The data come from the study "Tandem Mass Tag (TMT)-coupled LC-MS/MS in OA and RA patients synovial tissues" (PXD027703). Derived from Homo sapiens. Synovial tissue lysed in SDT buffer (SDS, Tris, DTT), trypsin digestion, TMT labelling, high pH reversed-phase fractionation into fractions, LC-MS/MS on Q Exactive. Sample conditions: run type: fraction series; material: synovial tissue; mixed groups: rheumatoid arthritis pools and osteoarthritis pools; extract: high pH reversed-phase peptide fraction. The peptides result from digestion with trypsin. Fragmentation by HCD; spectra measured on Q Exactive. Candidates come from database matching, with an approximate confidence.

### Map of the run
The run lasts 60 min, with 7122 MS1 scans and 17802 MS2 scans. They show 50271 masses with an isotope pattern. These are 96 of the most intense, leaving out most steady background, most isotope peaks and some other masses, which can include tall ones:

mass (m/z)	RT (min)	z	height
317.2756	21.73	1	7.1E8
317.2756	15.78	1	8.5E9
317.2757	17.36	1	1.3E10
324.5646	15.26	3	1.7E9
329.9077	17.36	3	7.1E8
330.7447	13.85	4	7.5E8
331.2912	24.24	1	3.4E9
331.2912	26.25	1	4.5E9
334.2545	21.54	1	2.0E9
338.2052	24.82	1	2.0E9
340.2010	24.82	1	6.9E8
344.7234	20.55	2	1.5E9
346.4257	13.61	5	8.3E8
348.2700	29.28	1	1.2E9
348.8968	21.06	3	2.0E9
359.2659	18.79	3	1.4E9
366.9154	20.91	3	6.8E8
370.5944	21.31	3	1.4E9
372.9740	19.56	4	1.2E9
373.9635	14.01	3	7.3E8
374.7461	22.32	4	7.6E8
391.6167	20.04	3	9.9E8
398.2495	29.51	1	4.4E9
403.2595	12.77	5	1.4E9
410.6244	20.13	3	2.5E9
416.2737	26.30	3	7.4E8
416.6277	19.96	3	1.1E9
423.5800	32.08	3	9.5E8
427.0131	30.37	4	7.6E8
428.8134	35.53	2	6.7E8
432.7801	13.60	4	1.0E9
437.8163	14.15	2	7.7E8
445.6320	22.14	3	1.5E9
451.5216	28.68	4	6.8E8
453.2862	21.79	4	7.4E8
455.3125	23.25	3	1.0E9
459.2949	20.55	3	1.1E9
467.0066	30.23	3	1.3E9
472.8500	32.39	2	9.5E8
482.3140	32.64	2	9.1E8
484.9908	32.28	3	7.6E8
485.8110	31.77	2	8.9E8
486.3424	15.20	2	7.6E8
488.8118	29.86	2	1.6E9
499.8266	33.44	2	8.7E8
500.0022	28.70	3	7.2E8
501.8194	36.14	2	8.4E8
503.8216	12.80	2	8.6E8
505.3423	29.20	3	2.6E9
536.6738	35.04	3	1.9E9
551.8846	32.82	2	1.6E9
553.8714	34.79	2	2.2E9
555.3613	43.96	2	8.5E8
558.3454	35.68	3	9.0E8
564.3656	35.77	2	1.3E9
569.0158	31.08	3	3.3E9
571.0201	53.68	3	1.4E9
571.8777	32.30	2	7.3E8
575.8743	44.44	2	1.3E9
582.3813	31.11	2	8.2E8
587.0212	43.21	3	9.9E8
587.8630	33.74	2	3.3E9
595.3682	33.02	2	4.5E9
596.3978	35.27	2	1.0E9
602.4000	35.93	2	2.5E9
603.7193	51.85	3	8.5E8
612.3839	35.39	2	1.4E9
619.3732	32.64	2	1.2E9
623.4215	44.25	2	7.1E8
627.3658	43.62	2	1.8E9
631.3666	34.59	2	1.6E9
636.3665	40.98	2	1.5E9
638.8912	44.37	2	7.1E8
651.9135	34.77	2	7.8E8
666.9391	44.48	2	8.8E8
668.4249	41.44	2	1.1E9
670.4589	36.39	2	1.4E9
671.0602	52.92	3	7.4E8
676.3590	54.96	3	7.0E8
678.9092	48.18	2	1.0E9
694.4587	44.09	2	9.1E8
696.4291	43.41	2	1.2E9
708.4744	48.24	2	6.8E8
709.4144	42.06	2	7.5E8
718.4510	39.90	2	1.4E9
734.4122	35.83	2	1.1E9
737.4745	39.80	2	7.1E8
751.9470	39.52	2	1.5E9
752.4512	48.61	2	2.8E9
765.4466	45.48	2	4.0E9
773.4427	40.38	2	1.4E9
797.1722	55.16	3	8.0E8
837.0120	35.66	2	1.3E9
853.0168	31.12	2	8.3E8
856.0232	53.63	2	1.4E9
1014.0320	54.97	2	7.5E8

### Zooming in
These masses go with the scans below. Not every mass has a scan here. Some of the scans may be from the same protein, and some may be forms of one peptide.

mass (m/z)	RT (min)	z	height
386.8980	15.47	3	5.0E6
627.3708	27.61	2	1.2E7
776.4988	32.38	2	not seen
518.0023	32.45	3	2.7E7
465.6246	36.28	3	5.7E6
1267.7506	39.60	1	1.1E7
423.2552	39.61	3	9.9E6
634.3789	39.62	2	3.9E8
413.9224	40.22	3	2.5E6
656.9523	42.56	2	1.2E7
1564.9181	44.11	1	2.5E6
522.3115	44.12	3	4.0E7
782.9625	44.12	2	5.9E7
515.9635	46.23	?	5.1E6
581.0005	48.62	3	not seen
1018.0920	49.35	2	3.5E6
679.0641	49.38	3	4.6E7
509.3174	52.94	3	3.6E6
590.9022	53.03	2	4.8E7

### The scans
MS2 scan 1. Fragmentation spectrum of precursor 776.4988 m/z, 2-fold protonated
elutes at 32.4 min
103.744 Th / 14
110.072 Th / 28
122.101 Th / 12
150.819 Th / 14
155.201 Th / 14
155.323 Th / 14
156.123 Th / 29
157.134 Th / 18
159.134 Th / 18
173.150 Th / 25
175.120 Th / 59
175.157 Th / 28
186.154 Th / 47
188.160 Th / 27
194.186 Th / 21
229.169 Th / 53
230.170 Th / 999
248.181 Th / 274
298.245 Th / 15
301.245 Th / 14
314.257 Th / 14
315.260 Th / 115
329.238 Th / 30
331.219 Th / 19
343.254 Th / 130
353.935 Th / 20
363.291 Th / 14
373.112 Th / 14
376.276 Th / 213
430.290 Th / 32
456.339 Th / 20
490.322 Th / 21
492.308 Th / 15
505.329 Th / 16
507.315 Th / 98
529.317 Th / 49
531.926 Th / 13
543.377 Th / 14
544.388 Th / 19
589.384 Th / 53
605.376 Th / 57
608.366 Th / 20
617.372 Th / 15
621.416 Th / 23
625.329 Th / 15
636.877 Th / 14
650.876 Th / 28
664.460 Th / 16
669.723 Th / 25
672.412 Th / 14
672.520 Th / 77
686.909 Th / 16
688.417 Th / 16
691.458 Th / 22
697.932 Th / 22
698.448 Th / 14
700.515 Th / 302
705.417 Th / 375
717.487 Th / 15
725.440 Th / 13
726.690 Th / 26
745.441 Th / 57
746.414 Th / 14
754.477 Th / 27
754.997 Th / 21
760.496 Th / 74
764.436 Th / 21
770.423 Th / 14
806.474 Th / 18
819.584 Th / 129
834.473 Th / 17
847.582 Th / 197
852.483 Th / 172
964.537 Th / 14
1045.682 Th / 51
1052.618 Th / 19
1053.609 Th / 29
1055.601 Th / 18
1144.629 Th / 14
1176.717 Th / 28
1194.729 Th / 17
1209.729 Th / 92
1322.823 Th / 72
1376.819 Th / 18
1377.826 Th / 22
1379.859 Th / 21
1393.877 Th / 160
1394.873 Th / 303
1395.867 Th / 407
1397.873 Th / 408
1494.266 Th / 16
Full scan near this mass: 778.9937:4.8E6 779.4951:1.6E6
Peptide: [TMT6plex]-IK[TMT6plex]FPTMK[TMT6plex], probability 99%
Ions assigned: 230.170: intact tag, 315.260: a1, 343.254: b1, 376.276: y1, 507.315: y2, 605.376: y6++, 608.366: y3, 672.520: a2, 700.515: b2, 705.417: y4, 819.584: a3, 834.473: y5-H2O, 847.582: b3, 852.483: y5, 1045.682: b5, 1176.717: b6, 1209.729: y6

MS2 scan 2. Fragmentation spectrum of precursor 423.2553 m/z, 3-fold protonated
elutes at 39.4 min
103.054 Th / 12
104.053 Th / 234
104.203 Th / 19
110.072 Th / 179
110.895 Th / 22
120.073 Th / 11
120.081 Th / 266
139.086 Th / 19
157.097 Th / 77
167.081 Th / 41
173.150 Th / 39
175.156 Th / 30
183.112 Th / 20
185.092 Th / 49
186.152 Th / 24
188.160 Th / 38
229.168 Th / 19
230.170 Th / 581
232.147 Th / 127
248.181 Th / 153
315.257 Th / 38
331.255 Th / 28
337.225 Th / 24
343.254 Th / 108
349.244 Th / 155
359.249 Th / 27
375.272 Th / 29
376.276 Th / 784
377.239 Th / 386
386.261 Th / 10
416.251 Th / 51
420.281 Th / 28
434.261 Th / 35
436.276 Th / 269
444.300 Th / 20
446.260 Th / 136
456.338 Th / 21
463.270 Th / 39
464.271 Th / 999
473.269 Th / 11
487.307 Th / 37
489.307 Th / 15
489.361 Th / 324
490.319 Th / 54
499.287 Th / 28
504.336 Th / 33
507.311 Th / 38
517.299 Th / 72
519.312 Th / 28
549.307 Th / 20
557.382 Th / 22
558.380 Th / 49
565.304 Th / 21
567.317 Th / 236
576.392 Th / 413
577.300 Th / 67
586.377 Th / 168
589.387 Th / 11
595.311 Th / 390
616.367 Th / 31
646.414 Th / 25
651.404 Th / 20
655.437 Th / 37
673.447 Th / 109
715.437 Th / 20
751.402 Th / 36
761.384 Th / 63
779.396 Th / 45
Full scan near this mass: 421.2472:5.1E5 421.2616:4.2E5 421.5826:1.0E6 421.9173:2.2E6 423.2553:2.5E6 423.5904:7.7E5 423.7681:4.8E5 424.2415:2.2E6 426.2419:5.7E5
Peptide: [TMT6plex]-FSMPSLK[TMT6plex], probability 99%
Ions assigned: 104.053: imm. M, 120.081: imm. F, 157.097: int. PS-CO, 167.081: int. PS-H2O, 185.092: int. PS, 230.170: intact tag, 337.225: y4++, 349.244: a1, 359.249: y1-NH3, 376.276: y1, 377.239: b1, 436.276: a2, 446.260: y6++, 464.271: b2, 489.361: y2, 558.380: y3-H2O, 567.317: a3, 576.392: y3, 577.300: b3-H2O, 595.311: b3, 655.437: y4-H2O, 673.447: y4, 751.402: a5, 761.384: b5-H2O, 779.396: b5

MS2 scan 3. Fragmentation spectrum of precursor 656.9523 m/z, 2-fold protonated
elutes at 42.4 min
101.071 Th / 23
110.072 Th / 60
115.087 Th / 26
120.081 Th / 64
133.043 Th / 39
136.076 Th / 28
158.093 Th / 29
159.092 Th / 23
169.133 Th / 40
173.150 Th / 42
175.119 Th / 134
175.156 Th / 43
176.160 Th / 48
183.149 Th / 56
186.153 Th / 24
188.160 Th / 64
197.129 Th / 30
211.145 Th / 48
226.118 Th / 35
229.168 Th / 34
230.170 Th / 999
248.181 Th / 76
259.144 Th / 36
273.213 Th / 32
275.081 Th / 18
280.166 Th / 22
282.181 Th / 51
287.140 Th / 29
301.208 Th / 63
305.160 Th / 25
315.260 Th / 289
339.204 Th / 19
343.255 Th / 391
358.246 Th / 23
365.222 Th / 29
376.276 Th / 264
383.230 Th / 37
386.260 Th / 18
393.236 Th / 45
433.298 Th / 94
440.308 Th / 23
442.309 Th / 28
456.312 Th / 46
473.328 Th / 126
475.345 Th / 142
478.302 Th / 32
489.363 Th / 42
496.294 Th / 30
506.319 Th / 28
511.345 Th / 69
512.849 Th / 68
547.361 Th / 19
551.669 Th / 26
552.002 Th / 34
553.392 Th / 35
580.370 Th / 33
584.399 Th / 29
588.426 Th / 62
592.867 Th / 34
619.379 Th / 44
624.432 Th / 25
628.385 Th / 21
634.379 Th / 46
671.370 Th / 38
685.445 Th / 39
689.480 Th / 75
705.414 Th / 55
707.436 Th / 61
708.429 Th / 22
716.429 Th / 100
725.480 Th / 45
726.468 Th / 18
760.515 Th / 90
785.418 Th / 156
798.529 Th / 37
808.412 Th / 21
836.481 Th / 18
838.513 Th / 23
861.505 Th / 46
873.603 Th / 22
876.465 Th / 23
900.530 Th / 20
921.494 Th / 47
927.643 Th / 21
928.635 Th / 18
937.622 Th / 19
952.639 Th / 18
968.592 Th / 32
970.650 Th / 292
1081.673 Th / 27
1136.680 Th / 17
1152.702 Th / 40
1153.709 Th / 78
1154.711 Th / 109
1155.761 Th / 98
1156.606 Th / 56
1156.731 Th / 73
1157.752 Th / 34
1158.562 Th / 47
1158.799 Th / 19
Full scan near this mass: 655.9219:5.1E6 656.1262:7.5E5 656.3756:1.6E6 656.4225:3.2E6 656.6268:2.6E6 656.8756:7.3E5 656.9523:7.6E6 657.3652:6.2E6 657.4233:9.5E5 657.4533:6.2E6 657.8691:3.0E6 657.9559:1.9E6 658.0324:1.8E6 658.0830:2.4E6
Peptide: [TMT6plex]-LPLATIVK[TMT6plex], probability 99%
Ions assigned: 230.170: intact tag, 282.181: int. PLA, 315.260: a1, 343.255: b1, 376.276: y1, 383.230: int. PLAT, 440.308: b2, 475.345: y2, 553.392: b3, 588.426: y3, 624.432: b4, 689.480: y4, 725.480: b5, 760.515: y5, 873.603: y6, 937.622: b7, 952.639: y7-H2O, 970.650: y7
Likely also present: [TMT6plex]-YLQAVGMFR, 2+, precursor 657.37. Ions: 175.119: y1, 506.319: b2, 634.379: b3, 705.414: b4, 808.412: y7, 861.505: b6, 921.494: y8

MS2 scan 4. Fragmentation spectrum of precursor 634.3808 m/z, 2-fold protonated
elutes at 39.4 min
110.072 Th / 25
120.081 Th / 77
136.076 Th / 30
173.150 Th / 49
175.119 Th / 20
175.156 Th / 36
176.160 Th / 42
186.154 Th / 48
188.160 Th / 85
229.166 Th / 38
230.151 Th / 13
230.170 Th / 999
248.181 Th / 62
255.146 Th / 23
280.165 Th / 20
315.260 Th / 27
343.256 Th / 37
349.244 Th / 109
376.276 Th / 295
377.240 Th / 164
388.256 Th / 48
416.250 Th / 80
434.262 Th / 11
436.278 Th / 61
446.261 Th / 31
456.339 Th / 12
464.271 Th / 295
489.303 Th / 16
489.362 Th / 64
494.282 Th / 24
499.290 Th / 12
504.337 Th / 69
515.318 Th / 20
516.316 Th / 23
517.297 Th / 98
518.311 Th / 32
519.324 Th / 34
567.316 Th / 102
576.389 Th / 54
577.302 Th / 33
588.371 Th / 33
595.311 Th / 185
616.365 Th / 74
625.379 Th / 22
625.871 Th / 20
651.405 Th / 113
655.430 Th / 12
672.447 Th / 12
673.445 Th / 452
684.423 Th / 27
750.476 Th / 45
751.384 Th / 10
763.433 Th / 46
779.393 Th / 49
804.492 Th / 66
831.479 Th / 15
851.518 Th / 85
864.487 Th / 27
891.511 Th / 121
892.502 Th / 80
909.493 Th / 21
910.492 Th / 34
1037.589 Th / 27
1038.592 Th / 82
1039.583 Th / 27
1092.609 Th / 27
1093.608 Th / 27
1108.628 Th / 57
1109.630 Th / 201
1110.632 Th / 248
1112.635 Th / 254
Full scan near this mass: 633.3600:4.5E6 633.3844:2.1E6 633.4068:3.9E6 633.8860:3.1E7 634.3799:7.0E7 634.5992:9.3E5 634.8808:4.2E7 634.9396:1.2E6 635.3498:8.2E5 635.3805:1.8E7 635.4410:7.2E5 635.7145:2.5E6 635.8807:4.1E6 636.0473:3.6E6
The same neutral mass as scan 2, in a different charge state and at about the same time. Recurring here: scan 2's b2, b3, b5, y1, y2, y3, y4 and y6++.
Peptide: [TMT6plex]-FSMPSLK[TMT6plex], probability 99%
Ions assigned: 120.081: imm. F, 230.170: intact tag, 349.244: a1, 376.276: y1, 377.240: b1, 436.278: a2, 446.261: y6++, 464.271: b2, 489.362: y2, 567.316: a3, 576.389: y3, 577.302: b3-H2O, 595.311: b3, 625.379: p-H2O++, 625.871: p-NH3++, 655.430: y4-H2O, 673.445: y4, 779.393: b5, 804.492: y5, 891.511: y6

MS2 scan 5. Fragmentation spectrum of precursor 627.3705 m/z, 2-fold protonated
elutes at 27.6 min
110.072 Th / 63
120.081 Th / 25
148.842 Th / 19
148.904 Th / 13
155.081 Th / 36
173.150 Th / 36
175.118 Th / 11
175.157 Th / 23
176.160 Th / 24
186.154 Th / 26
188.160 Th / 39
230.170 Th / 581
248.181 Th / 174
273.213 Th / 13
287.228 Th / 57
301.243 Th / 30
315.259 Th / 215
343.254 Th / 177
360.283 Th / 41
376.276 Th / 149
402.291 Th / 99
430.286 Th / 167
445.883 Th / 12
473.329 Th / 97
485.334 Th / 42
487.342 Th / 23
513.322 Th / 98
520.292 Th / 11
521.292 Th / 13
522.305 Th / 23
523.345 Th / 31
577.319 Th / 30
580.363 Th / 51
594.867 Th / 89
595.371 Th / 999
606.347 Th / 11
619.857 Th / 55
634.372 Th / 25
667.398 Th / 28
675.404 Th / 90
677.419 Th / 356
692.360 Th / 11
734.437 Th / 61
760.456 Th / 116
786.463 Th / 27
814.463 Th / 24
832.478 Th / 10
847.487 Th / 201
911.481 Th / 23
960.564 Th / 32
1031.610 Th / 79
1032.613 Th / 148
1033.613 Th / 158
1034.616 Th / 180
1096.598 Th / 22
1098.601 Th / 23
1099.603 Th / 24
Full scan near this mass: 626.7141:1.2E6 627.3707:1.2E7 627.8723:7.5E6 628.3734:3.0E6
Peptide: [TMT6plex]-ISM[Oxidation]PGFK[TMT6plex], probability 99%
Ions assigned: 120.081: imm. F, 230.170: intact tag, 315.259: a1, 343.254: b1, 376.276: y1, 402.291: a2, 430.286: b2, 513.322: b3-CH4SO, 523.345: y2, 577.319: b3, 580.363: y3, 595.371: p-CH4SO++, 667.398: b5-CH4SO, 677.419: y4, 760.456: y5-CH4SO, 814.463: b6-CH4SO, 847.487: y6-CH4SO, 911.481: y6

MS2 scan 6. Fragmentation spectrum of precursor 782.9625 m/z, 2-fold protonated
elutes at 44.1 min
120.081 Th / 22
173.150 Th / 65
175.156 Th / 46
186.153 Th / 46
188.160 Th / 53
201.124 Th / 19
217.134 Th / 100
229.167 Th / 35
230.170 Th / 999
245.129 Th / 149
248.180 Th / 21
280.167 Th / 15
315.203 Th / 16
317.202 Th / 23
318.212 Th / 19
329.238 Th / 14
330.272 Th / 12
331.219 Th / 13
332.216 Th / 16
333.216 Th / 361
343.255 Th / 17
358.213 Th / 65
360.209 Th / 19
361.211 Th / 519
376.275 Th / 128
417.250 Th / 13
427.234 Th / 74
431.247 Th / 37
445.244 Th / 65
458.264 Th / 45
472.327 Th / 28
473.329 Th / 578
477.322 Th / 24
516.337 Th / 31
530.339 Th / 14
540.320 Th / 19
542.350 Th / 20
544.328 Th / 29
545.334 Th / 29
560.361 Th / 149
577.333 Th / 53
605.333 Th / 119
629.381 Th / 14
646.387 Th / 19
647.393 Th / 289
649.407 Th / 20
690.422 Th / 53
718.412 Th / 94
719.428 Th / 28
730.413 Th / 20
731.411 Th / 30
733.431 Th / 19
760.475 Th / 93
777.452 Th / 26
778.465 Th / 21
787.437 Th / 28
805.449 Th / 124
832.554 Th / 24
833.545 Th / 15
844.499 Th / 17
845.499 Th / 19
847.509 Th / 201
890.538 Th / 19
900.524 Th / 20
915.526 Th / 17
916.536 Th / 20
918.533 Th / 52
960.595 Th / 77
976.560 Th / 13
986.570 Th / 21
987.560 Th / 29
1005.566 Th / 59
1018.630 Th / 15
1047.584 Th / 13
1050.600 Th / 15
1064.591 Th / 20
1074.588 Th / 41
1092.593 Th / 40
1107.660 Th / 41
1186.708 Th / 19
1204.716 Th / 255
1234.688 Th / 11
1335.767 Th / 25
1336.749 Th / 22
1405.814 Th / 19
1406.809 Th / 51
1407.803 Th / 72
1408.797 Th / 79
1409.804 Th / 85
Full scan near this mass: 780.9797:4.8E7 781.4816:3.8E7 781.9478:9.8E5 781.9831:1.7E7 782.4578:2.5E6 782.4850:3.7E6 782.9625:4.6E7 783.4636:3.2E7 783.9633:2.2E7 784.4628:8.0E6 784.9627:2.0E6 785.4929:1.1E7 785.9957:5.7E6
Peptide: [TMT6plex]-MPFLSISSPK[TMT6plex], probability 99%
Ions assigned: 120.081: imm. F, 201.124: int. LS, 217.134: int. PF-CO, 230.170: intact tag, 245.129: int. PF, 333.216: a1, 358.213: int. PFL, 361.211: b1, 376.275: y1, 445.244: int. PFLS, 458.264: b2, 473.329: y2, 542.350: y3-H2O, 545.334: y8-H2O++, 560.361: y3, 577.333: a3, 605.333: b3, 629.381: y4-H2O, 647.393: y4, 690.422: a4, 718.412: b4, 760.475: y5, 777.452: a5, 787.437: b5-H2O, 805.449: b5, 847.509: y6, 890.538: a6, 900.524: b6-H2O, 918.533: b6, 960.595: y7, 987.560: b7-H2O, 1005.566: b7, 1074.588: b8-H2O, 1092.593: b8, 1107.660: y8, 1186.708: y9-H2O, 1204.716: y9

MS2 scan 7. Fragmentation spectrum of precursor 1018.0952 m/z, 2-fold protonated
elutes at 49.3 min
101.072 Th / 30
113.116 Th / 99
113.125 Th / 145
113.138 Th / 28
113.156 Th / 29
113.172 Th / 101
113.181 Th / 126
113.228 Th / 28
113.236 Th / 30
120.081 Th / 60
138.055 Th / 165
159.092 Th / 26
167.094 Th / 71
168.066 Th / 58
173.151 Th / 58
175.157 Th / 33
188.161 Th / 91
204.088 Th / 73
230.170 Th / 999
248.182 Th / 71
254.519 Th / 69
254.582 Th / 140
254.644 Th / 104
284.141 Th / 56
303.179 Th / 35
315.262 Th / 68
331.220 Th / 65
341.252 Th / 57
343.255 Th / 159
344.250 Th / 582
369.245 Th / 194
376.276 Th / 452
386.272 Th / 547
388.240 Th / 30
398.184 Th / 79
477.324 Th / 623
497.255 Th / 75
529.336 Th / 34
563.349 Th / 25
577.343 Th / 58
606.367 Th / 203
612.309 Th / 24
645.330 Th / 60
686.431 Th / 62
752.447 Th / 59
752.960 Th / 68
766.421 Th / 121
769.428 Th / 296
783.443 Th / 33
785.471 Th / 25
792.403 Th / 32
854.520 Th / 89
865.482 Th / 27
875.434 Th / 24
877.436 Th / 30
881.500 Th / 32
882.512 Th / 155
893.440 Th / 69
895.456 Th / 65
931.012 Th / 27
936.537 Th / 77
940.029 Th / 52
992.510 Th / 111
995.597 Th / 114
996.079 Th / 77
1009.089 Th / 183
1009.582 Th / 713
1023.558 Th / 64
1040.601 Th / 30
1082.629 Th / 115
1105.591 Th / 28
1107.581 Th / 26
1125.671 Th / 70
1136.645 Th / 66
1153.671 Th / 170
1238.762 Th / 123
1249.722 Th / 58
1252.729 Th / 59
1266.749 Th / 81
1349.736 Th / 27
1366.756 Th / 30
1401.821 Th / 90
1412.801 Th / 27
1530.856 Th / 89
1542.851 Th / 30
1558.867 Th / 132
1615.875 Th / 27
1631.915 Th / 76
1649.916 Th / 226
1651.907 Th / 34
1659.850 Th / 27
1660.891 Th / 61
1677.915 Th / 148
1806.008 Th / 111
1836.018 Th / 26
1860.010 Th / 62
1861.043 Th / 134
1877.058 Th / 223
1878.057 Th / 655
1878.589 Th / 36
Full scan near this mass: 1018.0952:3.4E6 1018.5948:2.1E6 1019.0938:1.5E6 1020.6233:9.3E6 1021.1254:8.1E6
Peptide: [TMT6plex]-RPWNVASLIYETK[TMT6plex], probability 99%
Ions assigned: 159.092: imm. W, 230.170: intact tag, 284.141: int. PW, 376.276: y1, 386.272: b1, 398.184: int. PWN, 477.324: y2, 497.255: int. PWNV, 577.343: b8++, 606.367: y3, 766.421: b4-NH3, 769.428: y4, 783.443: b4, 854.520: a5, 865.482: b5-NH3, 882.512: b5, 936.537: b6-NH3, 995.597: y6, 1009.089: p-H2O++, 1009.582: p-NH3++, 1023.558: b7-NH3, 1040.601: b7, 1082.629: y7, 1125.671: a8, 1136.645: b8-NH3, 1153.671: b8, 1238.762: a9, 1249.722: b9-NH3, 1252.729: y9, 1266.749: b9, 1349.736: y10-NH3, 1366.756: y10, 1412.801: b10-NH3, 1530.856: a11, 1558.867: b11, 1631.915: y12-H2O, 1649.916: y12

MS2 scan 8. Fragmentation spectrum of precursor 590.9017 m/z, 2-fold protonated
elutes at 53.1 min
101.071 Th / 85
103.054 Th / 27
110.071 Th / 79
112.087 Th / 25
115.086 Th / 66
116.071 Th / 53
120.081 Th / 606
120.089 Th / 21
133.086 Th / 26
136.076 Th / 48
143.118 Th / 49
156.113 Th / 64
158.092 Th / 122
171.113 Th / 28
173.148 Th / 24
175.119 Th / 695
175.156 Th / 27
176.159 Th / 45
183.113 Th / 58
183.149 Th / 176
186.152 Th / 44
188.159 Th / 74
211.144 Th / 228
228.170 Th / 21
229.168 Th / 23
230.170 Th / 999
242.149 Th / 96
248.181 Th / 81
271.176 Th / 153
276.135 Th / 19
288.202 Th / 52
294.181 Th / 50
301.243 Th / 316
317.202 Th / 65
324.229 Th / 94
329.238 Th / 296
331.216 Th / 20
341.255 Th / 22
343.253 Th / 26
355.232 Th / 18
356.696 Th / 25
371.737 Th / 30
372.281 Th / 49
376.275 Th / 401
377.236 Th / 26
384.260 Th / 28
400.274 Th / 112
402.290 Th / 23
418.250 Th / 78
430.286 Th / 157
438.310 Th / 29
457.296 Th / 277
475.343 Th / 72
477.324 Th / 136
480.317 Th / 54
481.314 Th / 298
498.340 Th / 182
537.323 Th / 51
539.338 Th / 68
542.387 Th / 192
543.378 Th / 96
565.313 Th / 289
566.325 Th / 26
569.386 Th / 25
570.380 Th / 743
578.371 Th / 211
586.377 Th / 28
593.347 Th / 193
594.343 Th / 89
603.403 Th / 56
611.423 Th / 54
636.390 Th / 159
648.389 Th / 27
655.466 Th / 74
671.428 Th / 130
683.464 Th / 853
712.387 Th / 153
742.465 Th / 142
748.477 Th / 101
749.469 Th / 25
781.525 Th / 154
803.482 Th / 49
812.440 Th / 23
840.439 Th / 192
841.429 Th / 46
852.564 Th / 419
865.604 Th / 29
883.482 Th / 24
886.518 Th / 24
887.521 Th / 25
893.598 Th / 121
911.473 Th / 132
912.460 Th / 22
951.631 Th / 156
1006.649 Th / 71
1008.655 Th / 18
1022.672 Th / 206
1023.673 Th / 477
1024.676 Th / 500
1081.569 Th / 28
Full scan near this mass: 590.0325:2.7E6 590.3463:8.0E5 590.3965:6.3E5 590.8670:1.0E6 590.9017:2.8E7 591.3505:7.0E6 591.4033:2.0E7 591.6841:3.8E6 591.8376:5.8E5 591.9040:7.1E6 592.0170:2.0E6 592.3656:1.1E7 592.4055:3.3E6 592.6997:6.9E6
Peptide: [TMT6plex]-VAGLLPLLR, probability 99%
Ions assigned: 112.087: imm. R-NH3, 158.092: y1-NH3, 175.119: y1, 230.170: intact tag, 242.149: int. AGL, 271.176: y2-NH3, 288.202: y2, 301.243: a1, 324.229: int. LLP, 329.238: b1, 355.232: int. AGLL, 372.281: a2, 384.260: y3-NH3, 400.274: b2, 457.296: b3, 481.314: y4-NH3, 498.340: y4, 542.387: a4, 570.380: b4, 611.423: y5, 655.466: a5, 683.464: b5, 781.525: y7, 852.564: y8, 865.604: a7, 893.598: b7

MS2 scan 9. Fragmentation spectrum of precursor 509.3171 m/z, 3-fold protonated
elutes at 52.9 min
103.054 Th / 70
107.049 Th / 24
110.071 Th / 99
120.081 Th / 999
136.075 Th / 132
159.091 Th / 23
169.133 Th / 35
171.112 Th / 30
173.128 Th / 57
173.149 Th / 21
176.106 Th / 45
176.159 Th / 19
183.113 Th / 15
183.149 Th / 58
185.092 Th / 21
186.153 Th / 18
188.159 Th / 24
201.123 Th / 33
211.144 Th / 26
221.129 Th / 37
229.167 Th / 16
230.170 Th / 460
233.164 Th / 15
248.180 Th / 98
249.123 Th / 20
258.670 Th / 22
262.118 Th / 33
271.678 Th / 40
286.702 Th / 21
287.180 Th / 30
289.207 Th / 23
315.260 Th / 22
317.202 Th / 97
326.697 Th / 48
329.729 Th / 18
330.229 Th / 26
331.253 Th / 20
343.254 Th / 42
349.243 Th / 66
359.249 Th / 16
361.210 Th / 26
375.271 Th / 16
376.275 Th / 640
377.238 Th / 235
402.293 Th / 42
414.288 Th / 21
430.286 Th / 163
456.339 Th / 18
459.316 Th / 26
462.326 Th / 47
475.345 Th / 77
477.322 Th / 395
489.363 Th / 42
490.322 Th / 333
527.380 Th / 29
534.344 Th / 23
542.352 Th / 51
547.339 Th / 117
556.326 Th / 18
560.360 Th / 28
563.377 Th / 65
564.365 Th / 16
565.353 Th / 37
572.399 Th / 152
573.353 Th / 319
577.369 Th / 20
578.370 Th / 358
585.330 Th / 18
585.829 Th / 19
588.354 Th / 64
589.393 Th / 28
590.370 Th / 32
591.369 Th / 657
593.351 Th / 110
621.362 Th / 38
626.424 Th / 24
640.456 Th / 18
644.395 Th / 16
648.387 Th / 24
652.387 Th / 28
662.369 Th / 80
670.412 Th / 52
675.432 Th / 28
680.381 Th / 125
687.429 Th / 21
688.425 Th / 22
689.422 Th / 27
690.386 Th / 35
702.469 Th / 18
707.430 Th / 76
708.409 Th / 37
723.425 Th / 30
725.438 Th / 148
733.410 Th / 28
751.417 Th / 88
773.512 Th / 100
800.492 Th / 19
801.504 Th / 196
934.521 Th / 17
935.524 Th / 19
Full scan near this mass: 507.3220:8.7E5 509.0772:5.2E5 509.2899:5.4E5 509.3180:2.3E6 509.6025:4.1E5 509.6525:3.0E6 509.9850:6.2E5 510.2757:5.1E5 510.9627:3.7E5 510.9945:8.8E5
Peptide: [TMT6plex]-FLTPLFTTK[TMT6plex], probability 99%
Ions assigned: 120.081: imm. F, 183.149: int. PL-CO, 211.144: int. PL, 221.129: int. FT-CO, 230.170: intact tag, 249.123: int. FT, 349.243: a1, 359.249: y1-NH3, 376.275: y1, 377.238: b1, 459.316: y2-H2O, 462.326: a2, 477.322: y2, 490.322: b2, 560.360: y3-H2O, 563.377: a3, 578.370: y3, 591.369: b3, 670.412: b4-H2O, 688.425: b4, 707.430: y4-H2O, 708.409: y4-NH3, 725.438: y4, 773.512: a5, 801.504: b5

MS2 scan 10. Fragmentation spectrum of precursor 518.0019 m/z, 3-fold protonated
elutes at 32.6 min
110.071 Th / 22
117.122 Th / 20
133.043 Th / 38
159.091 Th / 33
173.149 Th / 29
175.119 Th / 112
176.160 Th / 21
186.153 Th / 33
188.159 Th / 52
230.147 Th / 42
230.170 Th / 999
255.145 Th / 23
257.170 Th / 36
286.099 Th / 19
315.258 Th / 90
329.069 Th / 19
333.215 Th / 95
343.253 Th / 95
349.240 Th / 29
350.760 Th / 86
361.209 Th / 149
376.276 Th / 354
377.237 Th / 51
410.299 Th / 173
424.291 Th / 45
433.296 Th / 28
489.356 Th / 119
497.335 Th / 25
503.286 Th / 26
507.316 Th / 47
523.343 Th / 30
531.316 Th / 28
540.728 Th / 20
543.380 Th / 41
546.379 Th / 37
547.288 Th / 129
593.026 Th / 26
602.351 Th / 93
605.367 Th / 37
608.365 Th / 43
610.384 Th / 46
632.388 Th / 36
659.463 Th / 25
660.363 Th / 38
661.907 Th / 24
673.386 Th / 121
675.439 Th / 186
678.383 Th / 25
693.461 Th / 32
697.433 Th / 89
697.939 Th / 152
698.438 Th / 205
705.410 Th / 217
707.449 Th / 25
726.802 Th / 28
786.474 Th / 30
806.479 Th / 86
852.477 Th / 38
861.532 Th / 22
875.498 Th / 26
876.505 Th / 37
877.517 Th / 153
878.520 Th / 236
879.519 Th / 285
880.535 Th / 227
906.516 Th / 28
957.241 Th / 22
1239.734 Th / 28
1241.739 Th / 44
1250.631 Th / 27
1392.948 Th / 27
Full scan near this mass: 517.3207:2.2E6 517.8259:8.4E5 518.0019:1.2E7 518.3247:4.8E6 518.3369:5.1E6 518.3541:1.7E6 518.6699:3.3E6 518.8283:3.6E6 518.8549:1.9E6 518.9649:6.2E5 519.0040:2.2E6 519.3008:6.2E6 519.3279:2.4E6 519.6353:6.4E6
The same neutral mass as scan 1, in a different charge state and at about the same time. Recurring here: scan 1's b1, y1, y2, y3, y4, y5 and y6++.
Peptide: [TMT6plex]-IK[TMT6plex]FPTMK[TMT6plex], probability 99%
Ions assigned: 230.170: intact tag, 315.258: a1, 343.253: b1, 350.760: b2++, 376.276: y1, 424.291: b3++, 507.316: y2, 523.343: b5++, 605.367: y6++, 608.365: y3, 705.410: y4, 852.477: y5

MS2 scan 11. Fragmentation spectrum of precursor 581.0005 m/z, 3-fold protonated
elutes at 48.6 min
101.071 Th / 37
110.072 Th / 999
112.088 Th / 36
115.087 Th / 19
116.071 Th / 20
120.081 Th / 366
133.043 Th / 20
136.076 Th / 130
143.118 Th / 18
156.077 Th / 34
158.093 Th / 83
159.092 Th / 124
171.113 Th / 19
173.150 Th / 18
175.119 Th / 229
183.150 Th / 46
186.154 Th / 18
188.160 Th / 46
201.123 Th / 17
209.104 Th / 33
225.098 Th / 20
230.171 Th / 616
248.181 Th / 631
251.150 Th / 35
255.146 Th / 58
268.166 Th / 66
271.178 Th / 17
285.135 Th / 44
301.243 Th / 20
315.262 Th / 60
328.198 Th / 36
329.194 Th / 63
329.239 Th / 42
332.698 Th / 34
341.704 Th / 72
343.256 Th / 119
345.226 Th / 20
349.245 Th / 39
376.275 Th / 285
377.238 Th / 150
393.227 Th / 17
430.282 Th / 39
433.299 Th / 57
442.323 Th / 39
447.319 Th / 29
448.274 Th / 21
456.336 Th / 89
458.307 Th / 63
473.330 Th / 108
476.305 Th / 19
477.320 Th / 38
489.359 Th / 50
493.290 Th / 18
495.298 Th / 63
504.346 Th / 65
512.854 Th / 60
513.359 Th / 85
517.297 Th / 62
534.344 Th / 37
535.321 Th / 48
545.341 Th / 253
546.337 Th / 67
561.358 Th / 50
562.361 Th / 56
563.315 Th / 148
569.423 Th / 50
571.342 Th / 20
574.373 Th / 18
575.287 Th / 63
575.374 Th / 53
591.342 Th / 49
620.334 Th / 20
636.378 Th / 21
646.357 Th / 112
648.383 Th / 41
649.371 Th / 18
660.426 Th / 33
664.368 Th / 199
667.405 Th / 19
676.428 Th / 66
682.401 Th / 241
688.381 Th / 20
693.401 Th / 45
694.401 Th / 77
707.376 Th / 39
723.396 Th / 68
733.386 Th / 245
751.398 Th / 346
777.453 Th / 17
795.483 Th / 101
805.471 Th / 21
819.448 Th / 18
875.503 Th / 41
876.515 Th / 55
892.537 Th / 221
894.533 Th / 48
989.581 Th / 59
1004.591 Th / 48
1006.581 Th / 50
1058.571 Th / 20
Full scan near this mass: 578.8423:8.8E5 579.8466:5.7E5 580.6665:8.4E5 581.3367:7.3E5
Peptide: [TMT6plex]-FWTSPPLHSLGLR as its M+1 isotope, probability 99%
Ions assigned: 110.072: imm. H, 112.088: imm. R-NH3, 120.081: imm. F, 143.118: int. LG-CO, 158.093: y1-NH3, 159.092: imm. W, 171.113: int. LG, 175.119: y1, 201.123: int. SL, 225.098: int. HS, 230.171: intact tag, 251.150: int. LH, 271.178: y2-NH3, 328.198: y3-NH3, 332.698: y6-H2O++, 341.704: y6++, 345.226: y3, 349.245: a1, 377.238: b1, 393.227: y11+++, 458.307: y4, 495.298: y9++, 535.321: a2, 545.341: y5, 563.315: b2, 636.378: a3, 646.357: b3-H2O, 664.368: b3, 682.401: y6, 733.386: b4-H2O, 751.398: b4, 795.483: y7, 875.503: y8-NH3, 892.537: y8, 989.581: y9

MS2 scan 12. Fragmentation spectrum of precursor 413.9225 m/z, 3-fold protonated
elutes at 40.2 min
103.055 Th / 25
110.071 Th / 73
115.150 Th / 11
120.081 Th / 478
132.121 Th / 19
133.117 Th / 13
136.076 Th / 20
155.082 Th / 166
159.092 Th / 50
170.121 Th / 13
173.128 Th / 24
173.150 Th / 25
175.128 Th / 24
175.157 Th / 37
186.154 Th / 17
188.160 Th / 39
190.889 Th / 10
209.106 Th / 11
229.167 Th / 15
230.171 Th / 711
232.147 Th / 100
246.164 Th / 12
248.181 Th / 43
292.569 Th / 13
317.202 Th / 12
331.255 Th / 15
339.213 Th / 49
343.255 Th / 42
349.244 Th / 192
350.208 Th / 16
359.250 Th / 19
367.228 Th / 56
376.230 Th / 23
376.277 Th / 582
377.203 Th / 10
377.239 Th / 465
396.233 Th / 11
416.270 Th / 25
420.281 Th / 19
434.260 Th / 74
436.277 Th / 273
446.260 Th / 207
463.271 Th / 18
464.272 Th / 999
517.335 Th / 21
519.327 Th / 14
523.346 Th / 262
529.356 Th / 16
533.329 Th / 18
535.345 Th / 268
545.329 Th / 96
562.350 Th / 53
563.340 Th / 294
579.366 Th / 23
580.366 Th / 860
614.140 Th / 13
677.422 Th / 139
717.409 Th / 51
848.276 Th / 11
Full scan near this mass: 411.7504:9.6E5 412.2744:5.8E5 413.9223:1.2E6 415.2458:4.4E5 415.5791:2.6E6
Peptide: [TMT6plex]-FSVPGFK[TMT6plex], probability 99%
Ions assigned: 120.081: imm. F, 155.082: int. PG, 230.171: intact tag, 339.213: y4++, 349.244: a1, 359.250: y1-NH3, 376.277: y1, 377.239: b1, 436.277: a2, 446.260: b2-H2O, 464.272: b2, 523.346: y2, 535.345: a3, 545.329: b3-H2O, 563.340: b3, 580.366: y3, 677.422: y4, 717.409: b5

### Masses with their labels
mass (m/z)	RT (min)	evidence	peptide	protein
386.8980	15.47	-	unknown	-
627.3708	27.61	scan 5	[TMT6plex]-ISM[Oxidation]PGFK[TMT6plex]	AHNAK
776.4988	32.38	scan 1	[TMT6plex]-IK[TMT6plex]FPTMK[TMT6plex]	AHNAK
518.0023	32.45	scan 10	[TMT6plex]-IK[TMT6plex]FPTMK[TMT6plex]	AHNAK
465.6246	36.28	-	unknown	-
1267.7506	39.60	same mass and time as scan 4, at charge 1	[TMT6plex]-FSMPSLK[TMT6plex]	AHNAK
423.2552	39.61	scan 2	[TMT6plex]-FSMPSLK[TMT6plex]	AHNAK
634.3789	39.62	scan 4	[TMT6plex]-FSMPSLK[TMT6plex]	AHNAK
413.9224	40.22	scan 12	[TMT6plex]-FSVPGFK[TMT6plex]	AHNAK
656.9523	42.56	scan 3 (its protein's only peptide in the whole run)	[TMT6plex]-LPLATIVK[TMT6plex]	MTA2 (rests on one peptide)
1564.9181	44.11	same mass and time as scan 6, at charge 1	[TMT6plex]-MPFLSISSPK[TMT6plex]	AHNAK
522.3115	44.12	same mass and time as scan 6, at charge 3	[TMT6plex]-MPFLSISSPK[TMT6plex]	AHNAK
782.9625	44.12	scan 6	[TMT6plex]-MPFLSISSPK[TMT6plex]	AHNAK
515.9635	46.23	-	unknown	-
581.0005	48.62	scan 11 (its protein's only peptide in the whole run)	[TMT6plex]-FWTSPPLHSLGLR as its M+1 isotope	STAB1 (rests on one peptide)
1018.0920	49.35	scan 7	[TMT6plex]-RPWNVASLIYETK[TMT6plex]	C9
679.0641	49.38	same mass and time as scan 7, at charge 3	[TMT6plex]-RPWNVASLIYETK[TMT6plex]	C9
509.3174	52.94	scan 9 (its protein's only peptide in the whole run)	[TMT6plex]-FLTPLFTTK[TMT6plex]	RHAG (rests on one peptide)
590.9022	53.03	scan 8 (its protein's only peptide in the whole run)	[TMT6plex]-VAGLLPLLR	STAB1 (rests on one peptide)

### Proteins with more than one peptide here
- Scans 1, 2, 4, 5, 6, 10 and 12: 5 peptides of Neuroblast differentiation-associated protein AHNAK (AHNAK, Q09666). These scans cover residues 304-310, 757-763, 1006-1012, 2774-2780 and 3405-3414 of its 5890 residues.
- Scans 8 and 11: 2 peptides of Stabilin-1 (STAB1, Q9NY15). These scans cover residues 1746-1754 and 1915-1927 of its 2570 residues.